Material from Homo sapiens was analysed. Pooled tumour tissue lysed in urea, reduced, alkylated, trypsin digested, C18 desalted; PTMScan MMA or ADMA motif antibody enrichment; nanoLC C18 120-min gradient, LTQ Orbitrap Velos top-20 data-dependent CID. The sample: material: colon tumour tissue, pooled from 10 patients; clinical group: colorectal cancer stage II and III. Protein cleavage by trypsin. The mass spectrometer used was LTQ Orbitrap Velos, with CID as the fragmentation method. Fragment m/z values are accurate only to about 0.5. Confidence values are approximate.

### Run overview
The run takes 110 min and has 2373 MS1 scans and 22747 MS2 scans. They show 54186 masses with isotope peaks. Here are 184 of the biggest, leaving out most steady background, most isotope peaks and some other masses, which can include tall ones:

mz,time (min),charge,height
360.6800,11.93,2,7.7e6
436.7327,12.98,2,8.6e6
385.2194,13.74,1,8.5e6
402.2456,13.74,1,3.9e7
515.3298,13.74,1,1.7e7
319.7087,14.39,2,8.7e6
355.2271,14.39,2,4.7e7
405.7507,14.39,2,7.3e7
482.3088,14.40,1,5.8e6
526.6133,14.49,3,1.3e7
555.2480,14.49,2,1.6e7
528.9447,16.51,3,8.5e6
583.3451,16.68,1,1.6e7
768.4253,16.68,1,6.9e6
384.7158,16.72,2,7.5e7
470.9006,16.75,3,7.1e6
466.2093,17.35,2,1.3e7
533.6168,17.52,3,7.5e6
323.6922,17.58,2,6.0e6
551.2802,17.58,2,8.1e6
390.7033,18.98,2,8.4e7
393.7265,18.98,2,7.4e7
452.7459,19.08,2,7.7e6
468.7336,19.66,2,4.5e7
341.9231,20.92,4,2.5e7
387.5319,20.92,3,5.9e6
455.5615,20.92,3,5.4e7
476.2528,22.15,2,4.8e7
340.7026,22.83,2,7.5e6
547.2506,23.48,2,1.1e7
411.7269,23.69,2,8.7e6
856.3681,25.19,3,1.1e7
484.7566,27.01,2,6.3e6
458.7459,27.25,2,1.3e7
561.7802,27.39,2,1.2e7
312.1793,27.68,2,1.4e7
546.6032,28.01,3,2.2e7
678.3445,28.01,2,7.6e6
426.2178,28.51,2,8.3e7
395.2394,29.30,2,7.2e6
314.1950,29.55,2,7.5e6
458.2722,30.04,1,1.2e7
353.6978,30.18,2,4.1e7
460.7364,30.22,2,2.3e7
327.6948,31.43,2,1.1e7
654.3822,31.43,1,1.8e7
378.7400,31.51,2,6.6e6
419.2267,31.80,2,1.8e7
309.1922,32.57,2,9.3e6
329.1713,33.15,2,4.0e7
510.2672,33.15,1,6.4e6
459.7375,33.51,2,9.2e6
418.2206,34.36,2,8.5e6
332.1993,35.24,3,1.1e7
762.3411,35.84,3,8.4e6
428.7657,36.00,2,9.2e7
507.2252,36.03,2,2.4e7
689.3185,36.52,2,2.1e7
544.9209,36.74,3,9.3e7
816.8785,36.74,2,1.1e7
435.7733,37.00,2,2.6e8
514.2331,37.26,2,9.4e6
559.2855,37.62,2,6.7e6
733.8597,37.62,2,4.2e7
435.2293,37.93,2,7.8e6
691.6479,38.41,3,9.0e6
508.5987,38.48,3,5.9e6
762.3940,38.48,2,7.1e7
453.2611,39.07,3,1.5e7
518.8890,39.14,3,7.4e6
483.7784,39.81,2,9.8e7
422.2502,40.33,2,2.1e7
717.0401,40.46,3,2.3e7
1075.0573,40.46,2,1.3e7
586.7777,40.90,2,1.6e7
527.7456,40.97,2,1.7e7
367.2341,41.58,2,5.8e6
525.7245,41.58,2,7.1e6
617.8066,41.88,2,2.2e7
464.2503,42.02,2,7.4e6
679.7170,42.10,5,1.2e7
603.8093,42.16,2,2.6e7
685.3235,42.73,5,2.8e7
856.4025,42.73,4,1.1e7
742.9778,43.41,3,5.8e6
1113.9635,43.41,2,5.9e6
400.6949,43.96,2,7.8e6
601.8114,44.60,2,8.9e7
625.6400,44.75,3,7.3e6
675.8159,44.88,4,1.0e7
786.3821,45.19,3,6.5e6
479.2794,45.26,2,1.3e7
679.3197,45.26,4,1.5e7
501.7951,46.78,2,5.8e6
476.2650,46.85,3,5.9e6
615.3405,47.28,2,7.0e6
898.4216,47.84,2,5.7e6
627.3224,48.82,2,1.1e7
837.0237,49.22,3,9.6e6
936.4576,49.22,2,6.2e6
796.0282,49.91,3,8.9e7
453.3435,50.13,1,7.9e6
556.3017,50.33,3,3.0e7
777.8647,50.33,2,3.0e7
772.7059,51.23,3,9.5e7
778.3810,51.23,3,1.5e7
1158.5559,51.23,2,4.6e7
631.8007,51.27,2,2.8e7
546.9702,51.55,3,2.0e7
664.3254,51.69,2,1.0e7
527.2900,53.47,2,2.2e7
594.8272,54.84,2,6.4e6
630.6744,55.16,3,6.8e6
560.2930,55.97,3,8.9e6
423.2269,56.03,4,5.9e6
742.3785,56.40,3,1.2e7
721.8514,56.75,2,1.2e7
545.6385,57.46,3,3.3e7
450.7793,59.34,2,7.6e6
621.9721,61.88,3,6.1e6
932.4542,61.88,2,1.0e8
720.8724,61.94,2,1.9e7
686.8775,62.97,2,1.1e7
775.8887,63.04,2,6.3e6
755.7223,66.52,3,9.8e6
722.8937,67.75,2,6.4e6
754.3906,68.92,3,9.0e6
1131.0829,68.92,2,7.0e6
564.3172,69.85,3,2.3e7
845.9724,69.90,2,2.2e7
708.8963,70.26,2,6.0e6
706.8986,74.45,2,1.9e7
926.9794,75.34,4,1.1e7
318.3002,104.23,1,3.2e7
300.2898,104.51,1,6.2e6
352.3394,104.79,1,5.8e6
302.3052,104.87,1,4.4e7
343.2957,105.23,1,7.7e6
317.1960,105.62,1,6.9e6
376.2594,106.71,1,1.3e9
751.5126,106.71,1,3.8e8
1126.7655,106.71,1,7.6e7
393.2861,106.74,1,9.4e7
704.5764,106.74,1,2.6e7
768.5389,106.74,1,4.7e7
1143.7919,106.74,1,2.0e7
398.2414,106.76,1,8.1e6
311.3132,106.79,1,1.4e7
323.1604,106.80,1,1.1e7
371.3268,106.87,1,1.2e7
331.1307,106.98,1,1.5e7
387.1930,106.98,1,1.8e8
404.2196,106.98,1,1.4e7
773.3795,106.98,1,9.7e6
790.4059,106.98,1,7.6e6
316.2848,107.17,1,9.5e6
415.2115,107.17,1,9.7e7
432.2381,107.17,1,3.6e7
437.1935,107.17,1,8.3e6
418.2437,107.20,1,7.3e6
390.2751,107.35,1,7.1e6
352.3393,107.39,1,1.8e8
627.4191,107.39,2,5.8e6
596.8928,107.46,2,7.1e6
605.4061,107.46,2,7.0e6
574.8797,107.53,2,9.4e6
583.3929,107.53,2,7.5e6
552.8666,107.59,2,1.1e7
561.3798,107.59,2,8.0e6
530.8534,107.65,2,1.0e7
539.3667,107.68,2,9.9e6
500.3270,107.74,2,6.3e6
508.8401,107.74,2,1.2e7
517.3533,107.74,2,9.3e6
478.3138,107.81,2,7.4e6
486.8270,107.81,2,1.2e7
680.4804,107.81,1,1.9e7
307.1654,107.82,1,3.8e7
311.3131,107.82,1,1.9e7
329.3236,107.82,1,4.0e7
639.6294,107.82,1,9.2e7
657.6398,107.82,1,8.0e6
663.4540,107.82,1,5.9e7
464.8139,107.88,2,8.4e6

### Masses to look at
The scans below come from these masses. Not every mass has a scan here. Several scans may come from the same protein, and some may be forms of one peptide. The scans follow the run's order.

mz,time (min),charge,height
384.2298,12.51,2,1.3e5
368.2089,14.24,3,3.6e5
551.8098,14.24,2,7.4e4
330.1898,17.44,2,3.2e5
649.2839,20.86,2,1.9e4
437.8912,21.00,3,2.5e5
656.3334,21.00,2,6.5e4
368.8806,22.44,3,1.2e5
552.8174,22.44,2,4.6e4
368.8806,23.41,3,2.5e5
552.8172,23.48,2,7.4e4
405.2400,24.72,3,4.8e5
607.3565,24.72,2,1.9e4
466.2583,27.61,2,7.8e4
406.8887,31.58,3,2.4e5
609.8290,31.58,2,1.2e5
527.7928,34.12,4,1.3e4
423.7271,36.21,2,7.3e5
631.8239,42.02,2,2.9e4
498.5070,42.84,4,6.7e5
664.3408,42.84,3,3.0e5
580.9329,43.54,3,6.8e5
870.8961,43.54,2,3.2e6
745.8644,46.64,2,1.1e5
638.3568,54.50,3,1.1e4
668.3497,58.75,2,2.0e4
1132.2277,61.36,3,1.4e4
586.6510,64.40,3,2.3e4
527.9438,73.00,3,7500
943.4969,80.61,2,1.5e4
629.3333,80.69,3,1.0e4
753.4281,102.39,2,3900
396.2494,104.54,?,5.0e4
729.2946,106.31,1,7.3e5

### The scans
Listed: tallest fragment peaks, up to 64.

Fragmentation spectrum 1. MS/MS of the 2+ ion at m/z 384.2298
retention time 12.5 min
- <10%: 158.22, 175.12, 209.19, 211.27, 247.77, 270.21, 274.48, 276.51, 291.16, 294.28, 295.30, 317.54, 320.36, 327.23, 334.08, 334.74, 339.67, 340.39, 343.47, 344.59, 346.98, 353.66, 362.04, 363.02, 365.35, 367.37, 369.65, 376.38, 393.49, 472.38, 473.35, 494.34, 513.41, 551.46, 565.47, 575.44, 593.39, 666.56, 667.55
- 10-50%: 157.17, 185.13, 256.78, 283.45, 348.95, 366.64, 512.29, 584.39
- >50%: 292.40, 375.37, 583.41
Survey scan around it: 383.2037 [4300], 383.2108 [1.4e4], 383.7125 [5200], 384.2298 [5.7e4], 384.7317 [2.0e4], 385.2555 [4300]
Top hit: ALAHTVR (very strong, 99%)
Peak labels: 157.17: a2 or y1-H2O, 175.12: y1, 185.13: b2, 256.78: y4(2+), 274.48: y2, 283.45: y5-H2O(2+), 292.40: y5(2+), 348.95: y6(2+), 365.35: a4, 393.49: b4, 512.29: y4, 513.41: y4 M+1, 583.41: y5, 584.39: y5 M+1, 593.39: b6

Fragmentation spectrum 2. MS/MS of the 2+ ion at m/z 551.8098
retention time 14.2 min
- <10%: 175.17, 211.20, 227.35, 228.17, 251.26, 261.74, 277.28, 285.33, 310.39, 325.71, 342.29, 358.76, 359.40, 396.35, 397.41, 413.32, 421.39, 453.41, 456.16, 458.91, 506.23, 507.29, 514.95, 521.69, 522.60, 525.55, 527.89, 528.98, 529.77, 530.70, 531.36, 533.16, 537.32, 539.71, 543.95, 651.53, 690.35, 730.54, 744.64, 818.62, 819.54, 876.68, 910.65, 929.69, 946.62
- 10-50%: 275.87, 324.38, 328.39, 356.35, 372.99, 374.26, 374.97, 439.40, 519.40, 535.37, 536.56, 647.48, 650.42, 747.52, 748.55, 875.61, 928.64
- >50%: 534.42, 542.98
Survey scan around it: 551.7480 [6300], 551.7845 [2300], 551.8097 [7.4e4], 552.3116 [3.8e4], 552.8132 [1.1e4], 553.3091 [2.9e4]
Top hit: GR(me)GAPPPPPSR (very strong, 99%)
Peak labels: 175.17: y1, 211.20: b2-NH3, 228.17: b2, 275.87: b6(2+), 277.28: y5(2+), 285.33: b3, 324.38: b7(2+), 328.39: a4, 342.29: y3-NH3, 356.35: b4, 359.40: y3, 372.99: b8(2+), 374.26: y7(2+), 439.40: y4-NH3, 453.41: b5, 542.98: precursor-H2O(2+), 647.48: b7, 650.42: y6, 651.53: y6 M+1, 730.54: y7-NH3, 744.64: b8, 747.52: y7, 748.55: y7 M+1, 818.62: y8, 819.54: y8 M+1, 875.61: y9, 876.68: y9 M+1, 910.65: b10-H2O, 928.64: b10, 929.69: b10 M+1

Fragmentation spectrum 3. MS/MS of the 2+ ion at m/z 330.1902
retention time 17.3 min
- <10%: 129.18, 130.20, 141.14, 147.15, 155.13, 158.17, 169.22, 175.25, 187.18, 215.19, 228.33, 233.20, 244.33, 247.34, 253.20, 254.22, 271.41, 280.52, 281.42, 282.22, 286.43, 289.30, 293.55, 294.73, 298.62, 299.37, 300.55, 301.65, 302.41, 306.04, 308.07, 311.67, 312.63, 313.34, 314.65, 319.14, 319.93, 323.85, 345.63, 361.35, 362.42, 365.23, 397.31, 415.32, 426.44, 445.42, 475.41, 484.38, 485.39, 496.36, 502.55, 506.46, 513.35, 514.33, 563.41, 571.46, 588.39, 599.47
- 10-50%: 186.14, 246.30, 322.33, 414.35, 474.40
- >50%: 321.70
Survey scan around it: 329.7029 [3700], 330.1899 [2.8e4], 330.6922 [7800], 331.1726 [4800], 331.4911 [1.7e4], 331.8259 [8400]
Top hit: GAGLDVK (very strong, 98%)
Peak labels: 147.15: y1, 186.14: b3, 246.30: y2, 299.37: b4, 361.35: y3, 362.42: y3 M+1, 414.35: b5, 415.32: b5 M+1, 474.40: y4, 475.41: y4 M+1

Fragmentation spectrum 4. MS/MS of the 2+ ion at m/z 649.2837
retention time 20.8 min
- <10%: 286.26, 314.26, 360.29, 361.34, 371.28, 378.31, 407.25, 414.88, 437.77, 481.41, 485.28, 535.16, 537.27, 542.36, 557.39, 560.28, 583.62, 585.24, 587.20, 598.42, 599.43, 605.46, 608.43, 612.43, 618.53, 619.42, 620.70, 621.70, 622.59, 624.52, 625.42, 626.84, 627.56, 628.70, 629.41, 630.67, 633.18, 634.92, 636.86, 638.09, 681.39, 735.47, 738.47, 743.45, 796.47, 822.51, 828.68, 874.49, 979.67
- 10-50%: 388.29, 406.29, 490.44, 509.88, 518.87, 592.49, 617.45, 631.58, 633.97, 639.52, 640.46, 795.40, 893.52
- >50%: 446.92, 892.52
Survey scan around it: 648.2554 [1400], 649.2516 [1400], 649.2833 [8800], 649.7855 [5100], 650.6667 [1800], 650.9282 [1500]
Top hit: GGFGSPGGGSGGM(ox)SR(me) (very strong, 99%)
Peak labels: 378.31: a5, 388.29: b5-H2O, 406.29: b5, 407.25: b5 M+1, 446.92: y10(2+), 485.28: b6-H2O, 490.44: y11(2+), 509.88: y12-H2O(2+), 518.87: y12(2+), 537.27: y5, 542.36: b7-H2O, 560.28: b7, 592.49: y13(2+), 617.45: b8, 618.53: b8 M+1, 624.52: y6, 625.42: y6 M+1, 640.46: precursor-H2O(2+), 681.39: y7, 738.47: y8, 743.45: b10-H2O, 795.40: y9, 796.47: y9 M+1, 874.49: y10-H2O, 892.52: y10, 893.52: y10 M+1

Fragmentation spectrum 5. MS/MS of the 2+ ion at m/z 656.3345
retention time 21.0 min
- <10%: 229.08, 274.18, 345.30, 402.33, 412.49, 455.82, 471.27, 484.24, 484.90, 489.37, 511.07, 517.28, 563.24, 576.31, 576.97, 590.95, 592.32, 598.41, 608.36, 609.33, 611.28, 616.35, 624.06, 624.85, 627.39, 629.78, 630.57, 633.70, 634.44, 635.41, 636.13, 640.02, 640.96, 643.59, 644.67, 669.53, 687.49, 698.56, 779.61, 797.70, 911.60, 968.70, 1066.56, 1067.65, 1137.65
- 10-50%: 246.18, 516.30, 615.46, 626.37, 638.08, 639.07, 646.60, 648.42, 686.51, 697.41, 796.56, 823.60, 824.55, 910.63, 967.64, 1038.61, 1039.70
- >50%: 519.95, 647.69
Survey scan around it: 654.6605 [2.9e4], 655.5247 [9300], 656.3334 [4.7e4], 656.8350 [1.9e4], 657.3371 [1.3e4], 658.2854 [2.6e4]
Top hit: C(cam)IAGSHAVNGVAR (very strong, 99%)
Peak labels: 246.18: y2 or a2, 274.18: b2, 345.30: b3 or y3, 402.33: b4 or y4, 412.49: y8(2+), 471.27: b5-H2O, 489.37: b5, 516.30: y5, 517.28: y5 M+1, 519.95: y11(2+), 608.36: b6-H2O, 615.46: y6, 616.35: y6 M+1, 626.37: b6, 627.39: b6 M+1, 647.69: precursor-H2O(2+), 669.53: y7-NH3, 686.51: y7, 687.49: y7 M+1, 697.41: b7, 698.56: b7 M+1, 796.56: b8, 797.70: b8 M+1, 823.60: y8, 824.55: y8 M+1, 910.63: y9, 911.60: y9 M+1, 967.64: y10, 968.70: y10 M+1, 1038.61: y11, 1039.70: y11 M+1, 1066.56: b11, 1137.65: b12

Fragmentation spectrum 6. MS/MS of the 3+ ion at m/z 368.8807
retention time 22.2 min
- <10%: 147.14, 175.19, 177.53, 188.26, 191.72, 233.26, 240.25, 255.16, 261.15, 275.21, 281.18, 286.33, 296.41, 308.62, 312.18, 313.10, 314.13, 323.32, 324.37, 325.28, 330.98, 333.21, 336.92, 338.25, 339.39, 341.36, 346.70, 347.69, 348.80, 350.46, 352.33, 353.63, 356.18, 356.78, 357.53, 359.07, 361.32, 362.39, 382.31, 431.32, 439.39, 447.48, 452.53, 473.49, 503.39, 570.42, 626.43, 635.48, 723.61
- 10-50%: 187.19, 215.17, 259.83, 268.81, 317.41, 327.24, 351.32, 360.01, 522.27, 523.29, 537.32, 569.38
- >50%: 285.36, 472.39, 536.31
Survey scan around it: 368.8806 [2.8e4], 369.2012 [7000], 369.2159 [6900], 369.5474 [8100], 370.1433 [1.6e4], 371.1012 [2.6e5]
Top hit: R(me)GGPPGPPISR (very strong, 99%)
Peak labels: 175.19: y1, 191.72: b4(2+), 240.25: b5(2+), 259.83: b6-H2O(2+), 268.81: b6(2+), 285.36: y5(2+), 317.41: b7(2+), 382.31: b4, 472.39: y4, 473.49: y4 M+1, 536.31: b6, 537.32: b6 M+1, 569.38: y5, 570.42: y5 M+1, 626.43: y6

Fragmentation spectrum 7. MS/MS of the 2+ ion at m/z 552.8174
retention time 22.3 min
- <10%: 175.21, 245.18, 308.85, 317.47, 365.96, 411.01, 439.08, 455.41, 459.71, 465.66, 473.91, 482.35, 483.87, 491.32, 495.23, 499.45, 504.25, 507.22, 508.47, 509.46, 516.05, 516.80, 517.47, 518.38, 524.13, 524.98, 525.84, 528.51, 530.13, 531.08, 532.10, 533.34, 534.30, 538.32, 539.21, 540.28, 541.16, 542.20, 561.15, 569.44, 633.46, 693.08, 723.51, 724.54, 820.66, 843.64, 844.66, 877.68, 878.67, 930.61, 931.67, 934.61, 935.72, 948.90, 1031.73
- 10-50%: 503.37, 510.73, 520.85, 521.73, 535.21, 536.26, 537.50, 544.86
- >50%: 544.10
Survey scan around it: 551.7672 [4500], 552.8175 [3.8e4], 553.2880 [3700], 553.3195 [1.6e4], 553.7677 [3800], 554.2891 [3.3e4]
The same neutral mass as scan 6, in a different charge state and at about the same time. Shared peaks include that scan's b6, y1 and y5.
Top hit: R(me)GGPPGPPISR (very strong, 99%)
Peak labels: 175.21: y1, 245.18: y2-NH3, 365.96: b8(2+), 455.41: y4-NH3, 536.26: b6, 544.10: precursor-H2O(2+), 569.44: y5, 633.46: b7, 723.51: y7, 724.54: y7 M+1, 843.64: b9, 844.66: b9 M+1, 930.61: b10, 931.67: b10 M+1, 934.61: y10, 935.72: y10 M+1

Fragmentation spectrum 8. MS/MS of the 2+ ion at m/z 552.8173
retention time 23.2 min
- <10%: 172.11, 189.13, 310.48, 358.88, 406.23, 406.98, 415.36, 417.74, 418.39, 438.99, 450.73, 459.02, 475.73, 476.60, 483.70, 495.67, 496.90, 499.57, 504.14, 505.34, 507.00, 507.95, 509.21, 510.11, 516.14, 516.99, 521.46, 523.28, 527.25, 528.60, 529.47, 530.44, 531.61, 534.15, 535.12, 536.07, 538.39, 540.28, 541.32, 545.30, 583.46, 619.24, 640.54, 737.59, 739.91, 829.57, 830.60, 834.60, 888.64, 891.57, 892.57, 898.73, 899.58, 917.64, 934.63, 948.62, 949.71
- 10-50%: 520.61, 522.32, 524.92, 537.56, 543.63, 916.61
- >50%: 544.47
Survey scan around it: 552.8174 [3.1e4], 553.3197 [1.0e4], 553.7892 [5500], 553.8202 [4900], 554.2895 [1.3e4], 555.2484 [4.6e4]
Top hit: RGGPPGPPISR(me) (very strong, 99%)
Peak labels: 172.11: y1-NH3, 189.13: y1, 522.32: b6, 523.28: b6 M+1, 543.63: precursor-H2O(2+), 583.46: y5, 737.59: y7, 829.57: b9, 830.60: b9 M+1, 834.60: y8, 891.57: y9, 892.57: y9 M+1, 899.58: b10-NH3, 916.61: b10, 917.64: b10 M+1, 948.62: y10, 949.71: y10 M+1

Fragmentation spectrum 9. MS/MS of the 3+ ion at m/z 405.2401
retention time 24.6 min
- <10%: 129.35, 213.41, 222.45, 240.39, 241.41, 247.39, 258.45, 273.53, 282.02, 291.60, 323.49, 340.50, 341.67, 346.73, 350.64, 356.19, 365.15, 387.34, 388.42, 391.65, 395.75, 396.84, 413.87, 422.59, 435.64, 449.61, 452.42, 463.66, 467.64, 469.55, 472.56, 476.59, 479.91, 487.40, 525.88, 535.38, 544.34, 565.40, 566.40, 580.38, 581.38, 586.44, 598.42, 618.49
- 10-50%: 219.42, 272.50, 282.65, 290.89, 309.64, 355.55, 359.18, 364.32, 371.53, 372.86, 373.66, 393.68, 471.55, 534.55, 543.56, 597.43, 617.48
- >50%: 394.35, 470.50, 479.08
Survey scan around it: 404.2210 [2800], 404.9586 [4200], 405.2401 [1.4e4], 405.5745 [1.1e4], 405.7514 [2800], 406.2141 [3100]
Top hit: KEPNKFVVPR (very strong, 99%)
Peak labels: 240.39: b2-H2O, 241.41: b2-NH3, 258.45: b2, 272.50: y2, 309.64: y5(2+), 355.55: b3, 371.53: y3, 372.86: b6(2+), 422.59: b7(2+), 469.55: b4, 470.50: y4, 471.55: y4 M+1, 479.08: y8(2+), 543.56: y9(2+), 597.43: b5, 598.42: b5 M+1, 617.48: y5, 618.49: y5 M+1

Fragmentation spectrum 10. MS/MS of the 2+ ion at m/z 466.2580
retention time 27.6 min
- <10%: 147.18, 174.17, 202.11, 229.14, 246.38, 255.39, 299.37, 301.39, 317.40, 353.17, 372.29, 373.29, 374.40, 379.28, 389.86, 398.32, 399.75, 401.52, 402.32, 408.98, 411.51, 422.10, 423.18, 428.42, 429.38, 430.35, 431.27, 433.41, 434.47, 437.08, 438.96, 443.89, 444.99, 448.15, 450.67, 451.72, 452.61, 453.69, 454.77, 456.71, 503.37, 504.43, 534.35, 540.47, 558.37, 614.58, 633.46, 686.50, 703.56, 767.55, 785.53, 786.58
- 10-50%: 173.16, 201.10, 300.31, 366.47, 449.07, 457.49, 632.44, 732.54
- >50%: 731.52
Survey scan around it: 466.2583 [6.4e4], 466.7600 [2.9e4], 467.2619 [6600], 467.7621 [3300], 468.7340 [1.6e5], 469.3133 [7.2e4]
Top hit: SLVEEGAVK (very strong, 99%)
Peak labels: 173.16: a2, 201.10: b2, 300.31: b3, 366.47: y7(2+), 374.40: y4, 429.38: b4, 430.35: b4 M+1, 457.49: precursor-H2O(2+), 503.37: y5, 504.43: y5 M+1, 632.44: y6, 633.46: y6 M+1, 686.50: b7, 731.52: y7, 732.54: y7 M+1, 785.53: b8, 786.58: b8 M+1

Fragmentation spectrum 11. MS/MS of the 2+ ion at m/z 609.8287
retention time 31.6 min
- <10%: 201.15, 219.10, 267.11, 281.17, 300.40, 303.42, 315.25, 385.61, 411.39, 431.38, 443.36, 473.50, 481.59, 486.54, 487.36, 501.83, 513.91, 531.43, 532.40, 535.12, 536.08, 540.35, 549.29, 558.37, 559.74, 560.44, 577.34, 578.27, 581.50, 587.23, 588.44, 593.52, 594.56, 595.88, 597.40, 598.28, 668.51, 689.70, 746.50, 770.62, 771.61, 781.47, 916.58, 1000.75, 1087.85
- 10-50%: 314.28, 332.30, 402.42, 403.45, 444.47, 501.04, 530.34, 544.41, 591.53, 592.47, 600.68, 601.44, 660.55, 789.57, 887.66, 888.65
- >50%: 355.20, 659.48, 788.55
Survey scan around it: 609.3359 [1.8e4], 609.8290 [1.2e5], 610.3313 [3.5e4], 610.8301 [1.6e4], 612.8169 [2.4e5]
Top hit: MSLVEEGAVKR (very strong, 99%)
Peak labels: 201.15: b2-H2O, 219.10: b2, 303.42: y2, 314.28: b3-H2O, 332.30: b3, 402.42: y3, 403.45: a4, 431.38: b4, 444.47: y8(2+), 473.50: y4, 501.04: y9(2+), 530.34: y5, 531.43: y5 M+1, 544.41: y10(2+), 560.44: b5, 600.68: precursor-H2O(2+), 659.48: y6, 660.55: y6 M+1, 746.50: b7, 770.62: y7-H2O, 788.55: y7, 789.57: y7 M+1, 887.66: y8, 888.65: y8 M+1, 916.58: b9, 1000.75: y9, 1087.85: y10

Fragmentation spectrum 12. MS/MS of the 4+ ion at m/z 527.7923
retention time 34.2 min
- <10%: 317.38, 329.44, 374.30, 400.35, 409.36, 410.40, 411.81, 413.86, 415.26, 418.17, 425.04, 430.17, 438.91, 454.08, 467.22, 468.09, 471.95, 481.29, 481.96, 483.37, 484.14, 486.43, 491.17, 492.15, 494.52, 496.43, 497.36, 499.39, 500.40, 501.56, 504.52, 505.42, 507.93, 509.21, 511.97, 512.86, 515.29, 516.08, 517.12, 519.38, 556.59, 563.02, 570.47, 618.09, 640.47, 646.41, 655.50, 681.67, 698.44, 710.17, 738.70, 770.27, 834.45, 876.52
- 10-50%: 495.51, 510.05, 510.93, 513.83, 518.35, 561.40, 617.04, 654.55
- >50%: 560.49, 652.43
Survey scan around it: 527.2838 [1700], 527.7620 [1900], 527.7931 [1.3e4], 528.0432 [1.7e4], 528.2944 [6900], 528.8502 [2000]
Top hit: GPPR(me)GGPGGELPR(me)GPQAGLGPR (moderate, 80%); else none of these (very weak, 20%)
Peak labels: 438.91: b10(2+) or b14(3+), 495.51: b11(2+), 499.39: y5, 500.40: y5 M+1, 513.83: b16(3+), 518.35: b6-H2O, 519.38: b6-H2O M+1, 560.49: y11(2+), 570.47: y6, 617.04: y12(2+), 652.43: y20(3+), 698.44: y7, 710.17: y14(2+), 876.52: b10

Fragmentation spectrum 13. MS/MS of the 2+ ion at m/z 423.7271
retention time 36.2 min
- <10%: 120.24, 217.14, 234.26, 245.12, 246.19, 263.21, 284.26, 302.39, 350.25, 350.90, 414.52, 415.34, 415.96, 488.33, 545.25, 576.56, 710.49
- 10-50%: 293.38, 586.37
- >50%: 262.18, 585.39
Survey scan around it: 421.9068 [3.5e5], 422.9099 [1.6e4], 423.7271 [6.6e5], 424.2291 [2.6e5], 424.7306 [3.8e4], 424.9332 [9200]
Top hit: FNPGELR(me) (very strong, 99%)
Peak labels: 245.12: b2-NH3, 262.18: b2, 284.26: y2-H2O, 293.38: y5(2+), 302.39: y2, 350.25: y6(2+), 545.25: b5, 585.39: y5, 586.37: y5 M+1

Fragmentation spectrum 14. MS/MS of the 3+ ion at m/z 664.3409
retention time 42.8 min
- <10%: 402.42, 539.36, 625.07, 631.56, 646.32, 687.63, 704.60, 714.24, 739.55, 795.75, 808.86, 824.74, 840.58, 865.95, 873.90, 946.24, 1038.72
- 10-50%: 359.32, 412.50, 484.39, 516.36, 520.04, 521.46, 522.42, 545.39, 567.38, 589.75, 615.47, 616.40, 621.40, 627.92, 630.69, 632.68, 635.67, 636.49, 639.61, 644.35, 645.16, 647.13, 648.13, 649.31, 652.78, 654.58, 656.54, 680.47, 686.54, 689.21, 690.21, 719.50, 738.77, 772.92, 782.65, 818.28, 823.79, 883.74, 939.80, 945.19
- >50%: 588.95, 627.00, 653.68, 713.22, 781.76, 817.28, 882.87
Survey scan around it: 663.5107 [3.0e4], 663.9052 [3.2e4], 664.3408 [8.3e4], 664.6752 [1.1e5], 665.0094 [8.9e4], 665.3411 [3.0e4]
Compared with scan 5, this peptide measures about 679.35 Da heavier. Shared peaks include scan 5's y5, y6, y7, y11 and y11(2+).
Top hit: INMAHLC(cam)IAGSHAVNGVAR (very strong, 99%)
Peak labels: 359.32: b3, 402.42: y4, 484.39: y10(2+), 516.36: y5, 520.04: y11(2+), 567.38: b5, 588.95: y17(3+), 615.47: y6, 616.40: y6 M+1, 627.00: y18(3+), 653.68: b12(2+), 656.54: y13(2+), 680.47: b6, 686.54: y7, 687.63: y7 M+1, 689.21: b13(2+), 713.22: y14(2+), 738.77: b14(2+), 781.76: y15(2+), 795.75: b15(2+), 817.28: y16(2+), 840.58: b7, 882.87: y17(2+), 939.80: y18(2+), 1038.72: y11

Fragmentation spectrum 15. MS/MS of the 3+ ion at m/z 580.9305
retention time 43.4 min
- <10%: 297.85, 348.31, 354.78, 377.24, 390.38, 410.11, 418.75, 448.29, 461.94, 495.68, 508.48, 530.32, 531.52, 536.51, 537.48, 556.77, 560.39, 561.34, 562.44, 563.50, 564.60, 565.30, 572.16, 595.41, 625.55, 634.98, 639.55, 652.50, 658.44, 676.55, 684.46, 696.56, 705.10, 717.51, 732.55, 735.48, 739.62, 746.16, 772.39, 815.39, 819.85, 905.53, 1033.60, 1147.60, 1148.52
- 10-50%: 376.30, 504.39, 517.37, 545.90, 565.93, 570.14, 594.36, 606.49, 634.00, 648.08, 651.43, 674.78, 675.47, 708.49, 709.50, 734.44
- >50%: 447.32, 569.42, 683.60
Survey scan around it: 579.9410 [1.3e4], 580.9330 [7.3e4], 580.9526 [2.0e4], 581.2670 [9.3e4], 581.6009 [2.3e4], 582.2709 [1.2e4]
Top hit: FGGNPGGFGNQGGFGNSR(me) (very strong, 99%)
Peak labels: 297.85: y5(2+), 348.31: a4, 354.78: y7(2+), 376.30: b4, 377.24: b4 M+1, 390.38: y3, 447.32: y4, 448.29: y4 M+1, 504.39: y10(2+), 517.37: b11(2+), 530.32: b6, 545.90: b12(2+), 565.30: b13-H2O(2+), 594.36: y5, 595.41: y5 M+1, 606.49: y12(2+), 648.08: b14(2+), 651.43: y6, 652.50: y6 M+1, 683.60: y14(2+), 708.49: y7, 709.50: y7 M+1, 734.44: b8, 735.48: b8 M+1, 905.53: b10, 1033.60: b11, 1147.60: b13, 1148.52: b13 M+1

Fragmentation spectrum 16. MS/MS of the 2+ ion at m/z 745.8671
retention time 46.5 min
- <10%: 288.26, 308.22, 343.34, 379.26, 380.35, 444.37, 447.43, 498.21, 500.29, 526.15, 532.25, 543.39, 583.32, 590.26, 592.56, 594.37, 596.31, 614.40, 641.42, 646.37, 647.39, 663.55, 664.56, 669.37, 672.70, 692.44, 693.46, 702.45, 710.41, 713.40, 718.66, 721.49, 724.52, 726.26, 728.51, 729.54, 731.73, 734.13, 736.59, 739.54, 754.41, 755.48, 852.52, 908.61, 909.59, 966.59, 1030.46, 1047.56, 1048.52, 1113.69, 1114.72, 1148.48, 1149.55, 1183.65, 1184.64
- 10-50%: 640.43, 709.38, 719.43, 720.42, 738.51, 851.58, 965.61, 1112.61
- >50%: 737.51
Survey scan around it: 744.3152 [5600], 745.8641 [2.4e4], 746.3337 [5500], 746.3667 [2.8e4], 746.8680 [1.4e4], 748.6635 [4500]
Top hit: FC(cam)AFGGNPPVTGPR(me) (very strong, 99%)
Peak labels: 308.22: b2, 343.34: y3, 379.26: b3, 380.35: b3 M+1, 444.37: y4, 498.21: a4, 543.39: y5, 583.32: b5, 592.56: y12(2+), 640.43: y6 or b6, 719.43: y7-H2O, 737.51: y7, 738.51: y7 M+1, 754.41: b7, 755.48: b7 M+1, 851.58: y8, 852.52: y8 M+1, 908.61: y9, 909.59: y9 M+1, 965.61: y10, 966.59: y10 M+1, 1030.46: b10-NH3, 1047.56: b10, 1048.52: b10 M+1, 1112.61: y11, 1113.69: y11 M+1, 1148.48: b11, 1149.55: b11 M+1, 1183.65: y12, 1184.64: y12 M+1

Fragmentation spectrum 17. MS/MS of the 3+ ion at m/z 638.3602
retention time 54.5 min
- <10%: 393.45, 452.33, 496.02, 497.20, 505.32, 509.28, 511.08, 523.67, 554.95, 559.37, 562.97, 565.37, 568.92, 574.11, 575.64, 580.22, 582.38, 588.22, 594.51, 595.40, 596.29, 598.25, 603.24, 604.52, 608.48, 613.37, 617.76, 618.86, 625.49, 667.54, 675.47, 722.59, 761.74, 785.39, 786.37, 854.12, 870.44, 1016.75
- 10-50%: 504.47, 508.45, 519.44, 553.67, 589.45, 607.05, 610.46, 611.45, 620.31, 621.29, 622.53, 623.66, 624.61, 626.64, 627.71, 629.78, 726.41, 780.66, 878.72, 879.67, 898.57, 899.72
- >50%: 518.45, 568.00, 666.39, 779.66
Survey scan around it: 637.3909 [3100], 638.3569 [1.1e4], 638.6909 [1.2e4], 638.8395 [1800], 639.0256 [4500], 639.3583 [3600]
Top hit: RQLLNC(cam)LHVITLYNR (strong, 90%)
Peak labels: 393.45: b6(2+), 452.33: y3, 508.45: y8(2+), 518.45: b8(2+), 565.37: y4, 568.00: b9(2+), 608.48: b5-NH3, 624.61: b10(2+), 666.39: y5, 667.54: y5 M+1, 722.59: b12-H2O(2+), 779.66: y6, 780.66: y6 M+1, 785.39: b6, 878.72: y7, 879.67: y7 M+1, 898.57: b7, 899.72: b7 M+1

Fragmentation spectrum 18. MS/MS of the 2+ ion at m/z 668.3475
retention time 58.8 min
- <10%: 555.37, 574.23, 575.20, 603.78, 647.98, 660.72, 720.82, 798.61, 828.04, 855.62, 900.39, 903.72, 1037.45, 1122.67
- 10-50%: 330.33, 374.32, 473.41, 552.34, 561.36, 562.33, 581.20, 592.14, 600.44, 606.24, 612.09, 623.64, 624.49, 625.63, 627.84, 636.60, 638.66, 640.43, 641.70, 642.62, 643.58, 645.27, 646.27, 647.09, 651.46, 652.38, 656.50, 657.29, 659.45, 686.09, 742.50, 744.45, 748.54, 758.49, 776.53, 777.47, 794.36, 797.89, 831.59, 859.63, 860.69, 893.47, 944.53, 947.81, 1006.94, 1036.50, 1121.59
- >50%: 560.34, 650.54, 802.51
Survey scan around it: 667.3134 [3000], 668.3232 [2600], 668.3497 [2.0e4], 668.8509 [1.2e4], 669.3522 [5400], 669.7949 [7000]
Top hit: TLDFDALSVGQR(me) (very strong, 99%)
Peak labels: 330.33: b3, 374.32: y3, 473.41: y4, 560.34: y5, 574.23: b5-H2O, 656.50: y6-NH3, 659.45: precursor-H2O(2+), 744.45: y7, 758.49: b7-H2O, 776.53: b7, 859.63: y8, 944.53: b9-H2O, 1121.59: y10, 1122.67: y10 M+1

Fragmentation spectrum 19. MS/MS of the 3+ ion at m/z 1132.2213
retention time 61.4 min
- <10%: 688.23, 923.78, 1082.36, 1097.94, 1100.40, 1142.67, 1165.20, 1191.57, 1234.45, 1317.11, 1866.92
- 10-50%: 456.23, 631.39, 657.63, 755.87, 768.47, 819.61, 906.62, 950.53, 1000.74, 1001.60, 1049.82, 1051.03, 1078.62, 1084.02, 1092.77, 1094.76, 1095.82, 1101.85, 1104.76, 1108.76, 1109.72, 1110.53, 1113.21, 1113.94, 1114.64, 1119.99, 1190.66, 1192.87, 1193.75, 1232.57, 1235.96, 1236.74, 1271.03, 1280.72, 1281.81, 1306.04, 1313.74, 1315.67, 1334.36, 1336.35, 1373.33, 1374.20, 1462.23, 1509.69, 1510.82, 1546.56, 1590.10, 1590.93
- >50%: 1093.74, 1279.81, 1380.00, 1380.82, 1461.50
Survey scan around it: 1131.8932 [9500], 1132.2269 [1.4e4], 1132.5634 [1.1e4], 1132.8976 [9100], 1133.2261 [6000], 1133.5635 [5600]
Top hit: unassigned

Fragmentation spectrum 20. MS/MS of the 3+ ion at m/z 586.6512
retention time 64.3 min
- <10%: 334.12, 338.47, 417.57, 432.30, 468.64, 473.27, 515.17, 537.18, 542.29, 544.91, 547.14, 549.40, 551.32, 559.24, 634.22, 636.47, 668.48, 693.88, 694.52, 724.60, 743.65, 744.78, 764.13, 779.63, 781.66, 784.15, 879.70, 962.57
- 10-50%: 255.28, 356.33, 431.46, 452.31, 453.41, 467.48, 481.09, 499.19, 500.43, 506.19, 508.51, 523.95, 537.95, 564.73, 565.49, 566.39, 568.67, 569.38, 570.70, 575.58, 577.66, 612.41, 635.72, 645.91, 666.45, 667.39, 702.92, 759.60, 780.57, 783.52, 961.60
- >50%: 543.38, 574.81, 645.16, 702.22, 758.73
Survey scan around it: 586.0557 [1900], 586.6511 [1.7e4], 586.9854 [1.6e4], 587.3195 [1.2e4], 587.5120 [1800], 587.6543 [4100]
Top hit: QLLNC(cam)LHVITLYN(deam)R (moderate, 65%); else QLLN(deam)C(cam)LHVITLYNR (very weak, 15%); else Q(deam)LLNC(cam)LHVITLYNR (very weak, 15%)
Peak labels, assuming the first: 431.46: b7-H2O(2+) or y7-H2O(2+), 565.49: y9(2+), 636.47: y10-H2O(2+), 645.16: y10(2+), 702.22: y11(2+), 758.73: y12(2+), 780.57: y6, 781.66: y6 M+1, 783.52: b13-H2O(2+)

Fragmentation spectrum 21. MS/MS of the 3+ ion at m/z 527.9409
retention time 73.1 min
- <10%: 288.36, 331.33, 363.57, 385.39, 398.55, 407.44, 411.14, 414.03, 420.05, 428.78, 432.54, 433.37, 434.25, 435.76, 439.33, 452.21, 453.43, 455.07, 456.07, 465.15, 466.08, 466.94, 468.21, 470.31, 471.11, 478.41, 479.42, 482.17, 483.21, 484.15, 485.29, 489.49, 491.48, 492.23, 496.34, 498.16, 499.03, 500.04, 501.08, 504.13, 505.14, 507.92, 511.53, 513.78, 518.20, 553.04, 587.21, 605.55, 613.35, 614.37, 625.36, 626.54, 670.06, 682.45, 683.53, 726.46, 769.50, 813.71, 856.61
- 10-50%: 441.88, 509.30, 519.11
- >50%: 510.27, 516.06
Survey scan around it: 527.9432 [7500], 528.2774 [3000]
Top hit: QIIEQ(deam)LSSGFFSPK (moderate, 80%); else Q(deam)IIEQLSSGFFSPK (very weak, 15%)
Peak labels, assuming the first: 331.33: y3, 385.39: y7(2+), 428.78: y8(2+), 441.88: b8-H2O(2+), 470.31: b9-H2O(2+), 478.41: y4, 613.35: b5, 625.36: y5, 682.45: y6, 683.53: y6 M+1, 726.46: b6, 769.50: y7, 856.61: y8

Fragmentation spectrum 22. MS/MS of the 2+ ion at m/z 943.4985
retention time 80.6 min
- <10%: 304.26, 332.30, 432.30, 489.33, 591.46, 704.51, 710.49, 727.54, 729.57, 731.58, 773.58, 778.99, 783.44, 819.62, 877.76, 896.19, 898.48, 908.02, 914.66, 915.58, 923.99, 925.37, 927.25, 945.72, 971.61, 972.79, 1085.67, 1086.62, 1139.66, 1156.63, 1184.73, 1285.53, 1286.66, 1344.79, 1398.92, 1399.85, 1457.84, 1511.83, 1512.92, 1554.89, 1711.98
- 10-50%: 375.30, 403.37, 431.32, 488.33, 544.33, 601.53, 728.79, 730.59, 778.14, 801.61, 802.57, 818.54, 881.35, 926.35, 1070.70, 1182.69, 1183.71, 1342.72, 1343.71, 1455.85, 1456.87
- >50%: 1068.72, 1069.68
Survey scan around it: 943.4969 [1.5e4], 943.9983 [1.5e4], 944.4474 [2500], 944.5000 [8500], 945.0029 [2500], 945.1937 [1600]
Top hit: W(diox)LVLC(cam)NPGLAEIIAER (strong, 90%)
Peak labels: 304.26: y2 or a2, 332.30: b2, 375.30: y3, 403.37: a3, 431.32: b3, 432.30: b3 M+1, 488.33: y4, 489.33: y4 M+1, 544.33: b4, 601.53: y5, 704.51: b5, 728.79: y13(2+), 730.59: y6, 731.58: y6 M+1, 778.14: y14(2+), 783.44: y7-H2O, 801.61: y7, 802.57: y7 M+1, 818.54: b6, 819.62: b6 M+1, 898.48: b7-NH3, 914.66: y8, 915.58: b7, 971.61: y9, 1068.72: y10, 1069.68: y10 M+1, 1085.67: b9, 1086.62: b9 M+1, 1139.66: b10-NH3, 1156.63: b10, 1182.69: y11, 1183.71: y11 M+1, 1342.72: y12, 1343.71: y12 M+1, 1398.92: b12, 1399.85: b12 M+1, 1455.85: y13, 1456.87: y13 M+1, 1511.83: b13, 1512.92: b13 M+1, 1711.98: b15

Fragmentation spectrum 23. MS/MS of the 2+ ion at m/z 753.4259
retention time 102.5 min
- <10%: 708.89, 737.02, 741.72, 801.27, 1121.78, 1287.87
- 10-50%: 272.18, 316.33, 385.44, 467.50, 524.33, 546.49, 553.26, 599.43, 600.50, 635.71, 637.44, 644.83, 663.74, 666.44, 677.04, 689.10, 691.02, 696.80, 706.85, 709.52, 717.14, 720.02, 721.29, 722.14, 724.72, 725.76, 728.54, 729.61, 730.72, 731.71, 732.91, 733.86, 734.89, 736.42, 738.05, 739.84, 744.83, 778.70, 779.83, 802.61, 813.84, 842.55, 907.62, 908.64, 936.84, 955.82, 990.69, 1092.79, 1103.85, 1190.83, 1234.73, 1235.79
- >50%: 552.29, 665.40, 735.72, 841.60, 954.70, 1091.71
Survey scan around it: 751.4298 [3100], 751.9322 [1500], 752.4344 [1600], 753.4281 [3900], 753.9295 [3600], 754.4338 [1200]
Top hit: W(diox)PVHLLETLLPR (strong, 90%)
Peak labels: 272.18: y2, 316.33: b2, 385.44: y3, 524.33: a4, 546.49: y9(2+), 552.29: b4, 553.26: b4 M+1, 599.43: y5, 600.50: y5 M+1, 637.44: a5, 665.40: b5, 666.44: b5 M+1, 728.54: y6, 729.61: y6 M+1, 841.60: y7, 842.55: y7 M+1, 907.62: b7, 908.64: b7 M+1, 954.70: y8, 955.82: y8 M+1, 1091.71: y9, 1092.79: y9 M+1, 1121.78: b9, 1190.83: y10, 1234.73: b10, 1235.79: b10 M+1, 1287.87: y11

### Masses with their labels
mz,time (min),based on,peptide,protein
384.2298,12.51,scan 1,ALAHTVR,PYGM (or a close relative)
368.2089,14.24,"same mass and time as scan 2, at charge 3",GR(me)GAPPPPPSR,WASL
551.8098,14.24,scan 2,GR(me)GAPPPPPSR,WASL
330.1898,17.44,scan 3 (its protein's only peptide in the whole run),GAGLDVK,CACNA1S (rests on one peptide)
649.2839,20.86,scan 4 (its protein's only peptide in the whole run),GGFGSPGGGSGGM(ox)SR(me),SUPT5H (rests on one peptide)
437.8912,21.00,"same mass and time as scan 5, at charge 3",C(cam)IAGSHAVNGVAR,PYGM
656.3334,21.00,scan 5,C(cam)IAGSHAVNGVAR,PYGM
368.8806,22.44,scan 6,R(me)GGPPGPPISR,EIF4G1
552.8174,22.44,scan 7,R(me)GGPPGPPISR,EIF4G1
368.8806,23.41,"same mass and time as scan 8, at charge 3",RGGPPGPPISR(me),EIF4G1
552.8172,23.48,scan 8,RGGPPGPPISR(me),EIF4G1
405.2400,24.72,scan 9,KEPNKFVVPR,"PYGM of Oryctolagus cuniculus, a contaminant"
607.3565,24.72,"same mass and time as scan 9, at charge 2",KEPNKFVVPR,"PYGM of Oryctolagus cuniculus, a contaminant"
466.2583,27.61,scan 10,SLVEEGAVK,PYGM
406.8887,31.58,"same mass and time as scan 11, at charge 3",MSLVEEGAVKR,PYGM
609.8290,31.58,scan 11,MSLVEEGAVKR,PYGM
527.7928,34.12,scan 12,GPPR(me)GGPGGELPR(me)GPQAGLGPR (uncertain),"a variant or close relative of EIF4G1, if the peptide is right"
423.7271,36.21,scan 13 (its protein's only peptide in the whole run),FNPGELR(me),TCERG1 (rests on one peptide)
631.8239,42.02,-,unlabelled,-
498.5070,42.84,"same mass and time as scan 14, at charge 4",INMAHLC(cam)IAGSHAVNGVAR,PYGM
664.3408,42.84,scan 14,INMAHLC(cam)IAGSHAVNGVAR,PYGM
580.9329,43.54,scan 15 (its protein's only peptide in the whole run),FGGNPGGFGNQGGFGNSR(me),TARDBP (rests on one peptide)
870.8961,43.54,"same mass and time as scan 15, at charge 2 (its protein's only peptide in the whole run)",FGGNPGGFGNQGGFGNSR(me),TARDBP (rests on one peptide)
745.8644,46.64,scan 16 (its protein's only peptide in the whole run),FC(cam)AFGGNPPVTGPR(me),POLR1G (rests on one peptide)
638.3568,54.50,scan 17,RQLLNC(cam)LHVITLYNR,PYGM
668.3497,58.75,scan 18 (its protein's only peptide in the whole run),TLDFDALSVGQR(me),DPYSL3 (rests on one peptide)
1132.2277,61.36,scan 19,unlabelled,-
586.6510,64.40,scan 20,QLLNC(cam)LHVITLYN(deam)R (site uncertain),PYGM
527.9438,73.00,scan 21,QIIEQ(deam)LSSGFFSPK (site uncertain),"PYGM of Oryctolagus cuniculus, a contaminant"
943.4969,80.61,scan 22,W(diox)LVLC(cam)NPGLAEIIAER,"PYGM of Oryctolagus cuniculus, a contaminant"
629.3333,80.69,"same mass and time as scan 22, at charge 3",W(diox)LVLC(cam)NPGLAEIIAER,"PYGM of Oryctolagus cuniculus, a contaminant"
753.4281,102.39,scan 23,W(diox)PVHLLETLLPR,PYGM
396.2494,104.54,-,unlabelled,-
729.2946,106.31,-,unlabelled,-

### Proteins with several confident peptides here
- Scans 1, 5, 10, 11, 14, 17, 20 and 23: 8 peptides of Glycogen phosphorylase, muscle form (PYGM, P11217). These scans cover residues 55-61, 388-399, 429-458 and 576-590 of its 842 residues. 1 of the peptides could also come from a close relative.
- Scans 9, 21 and 22: 3 peptides of Glycogen phosphorylase, muscle form (PYGM, P00489, Oryctolagus cuniculus), a common contaminant. These scans cover residues 492-507, 593-602 and 741-754 of its 843 residues.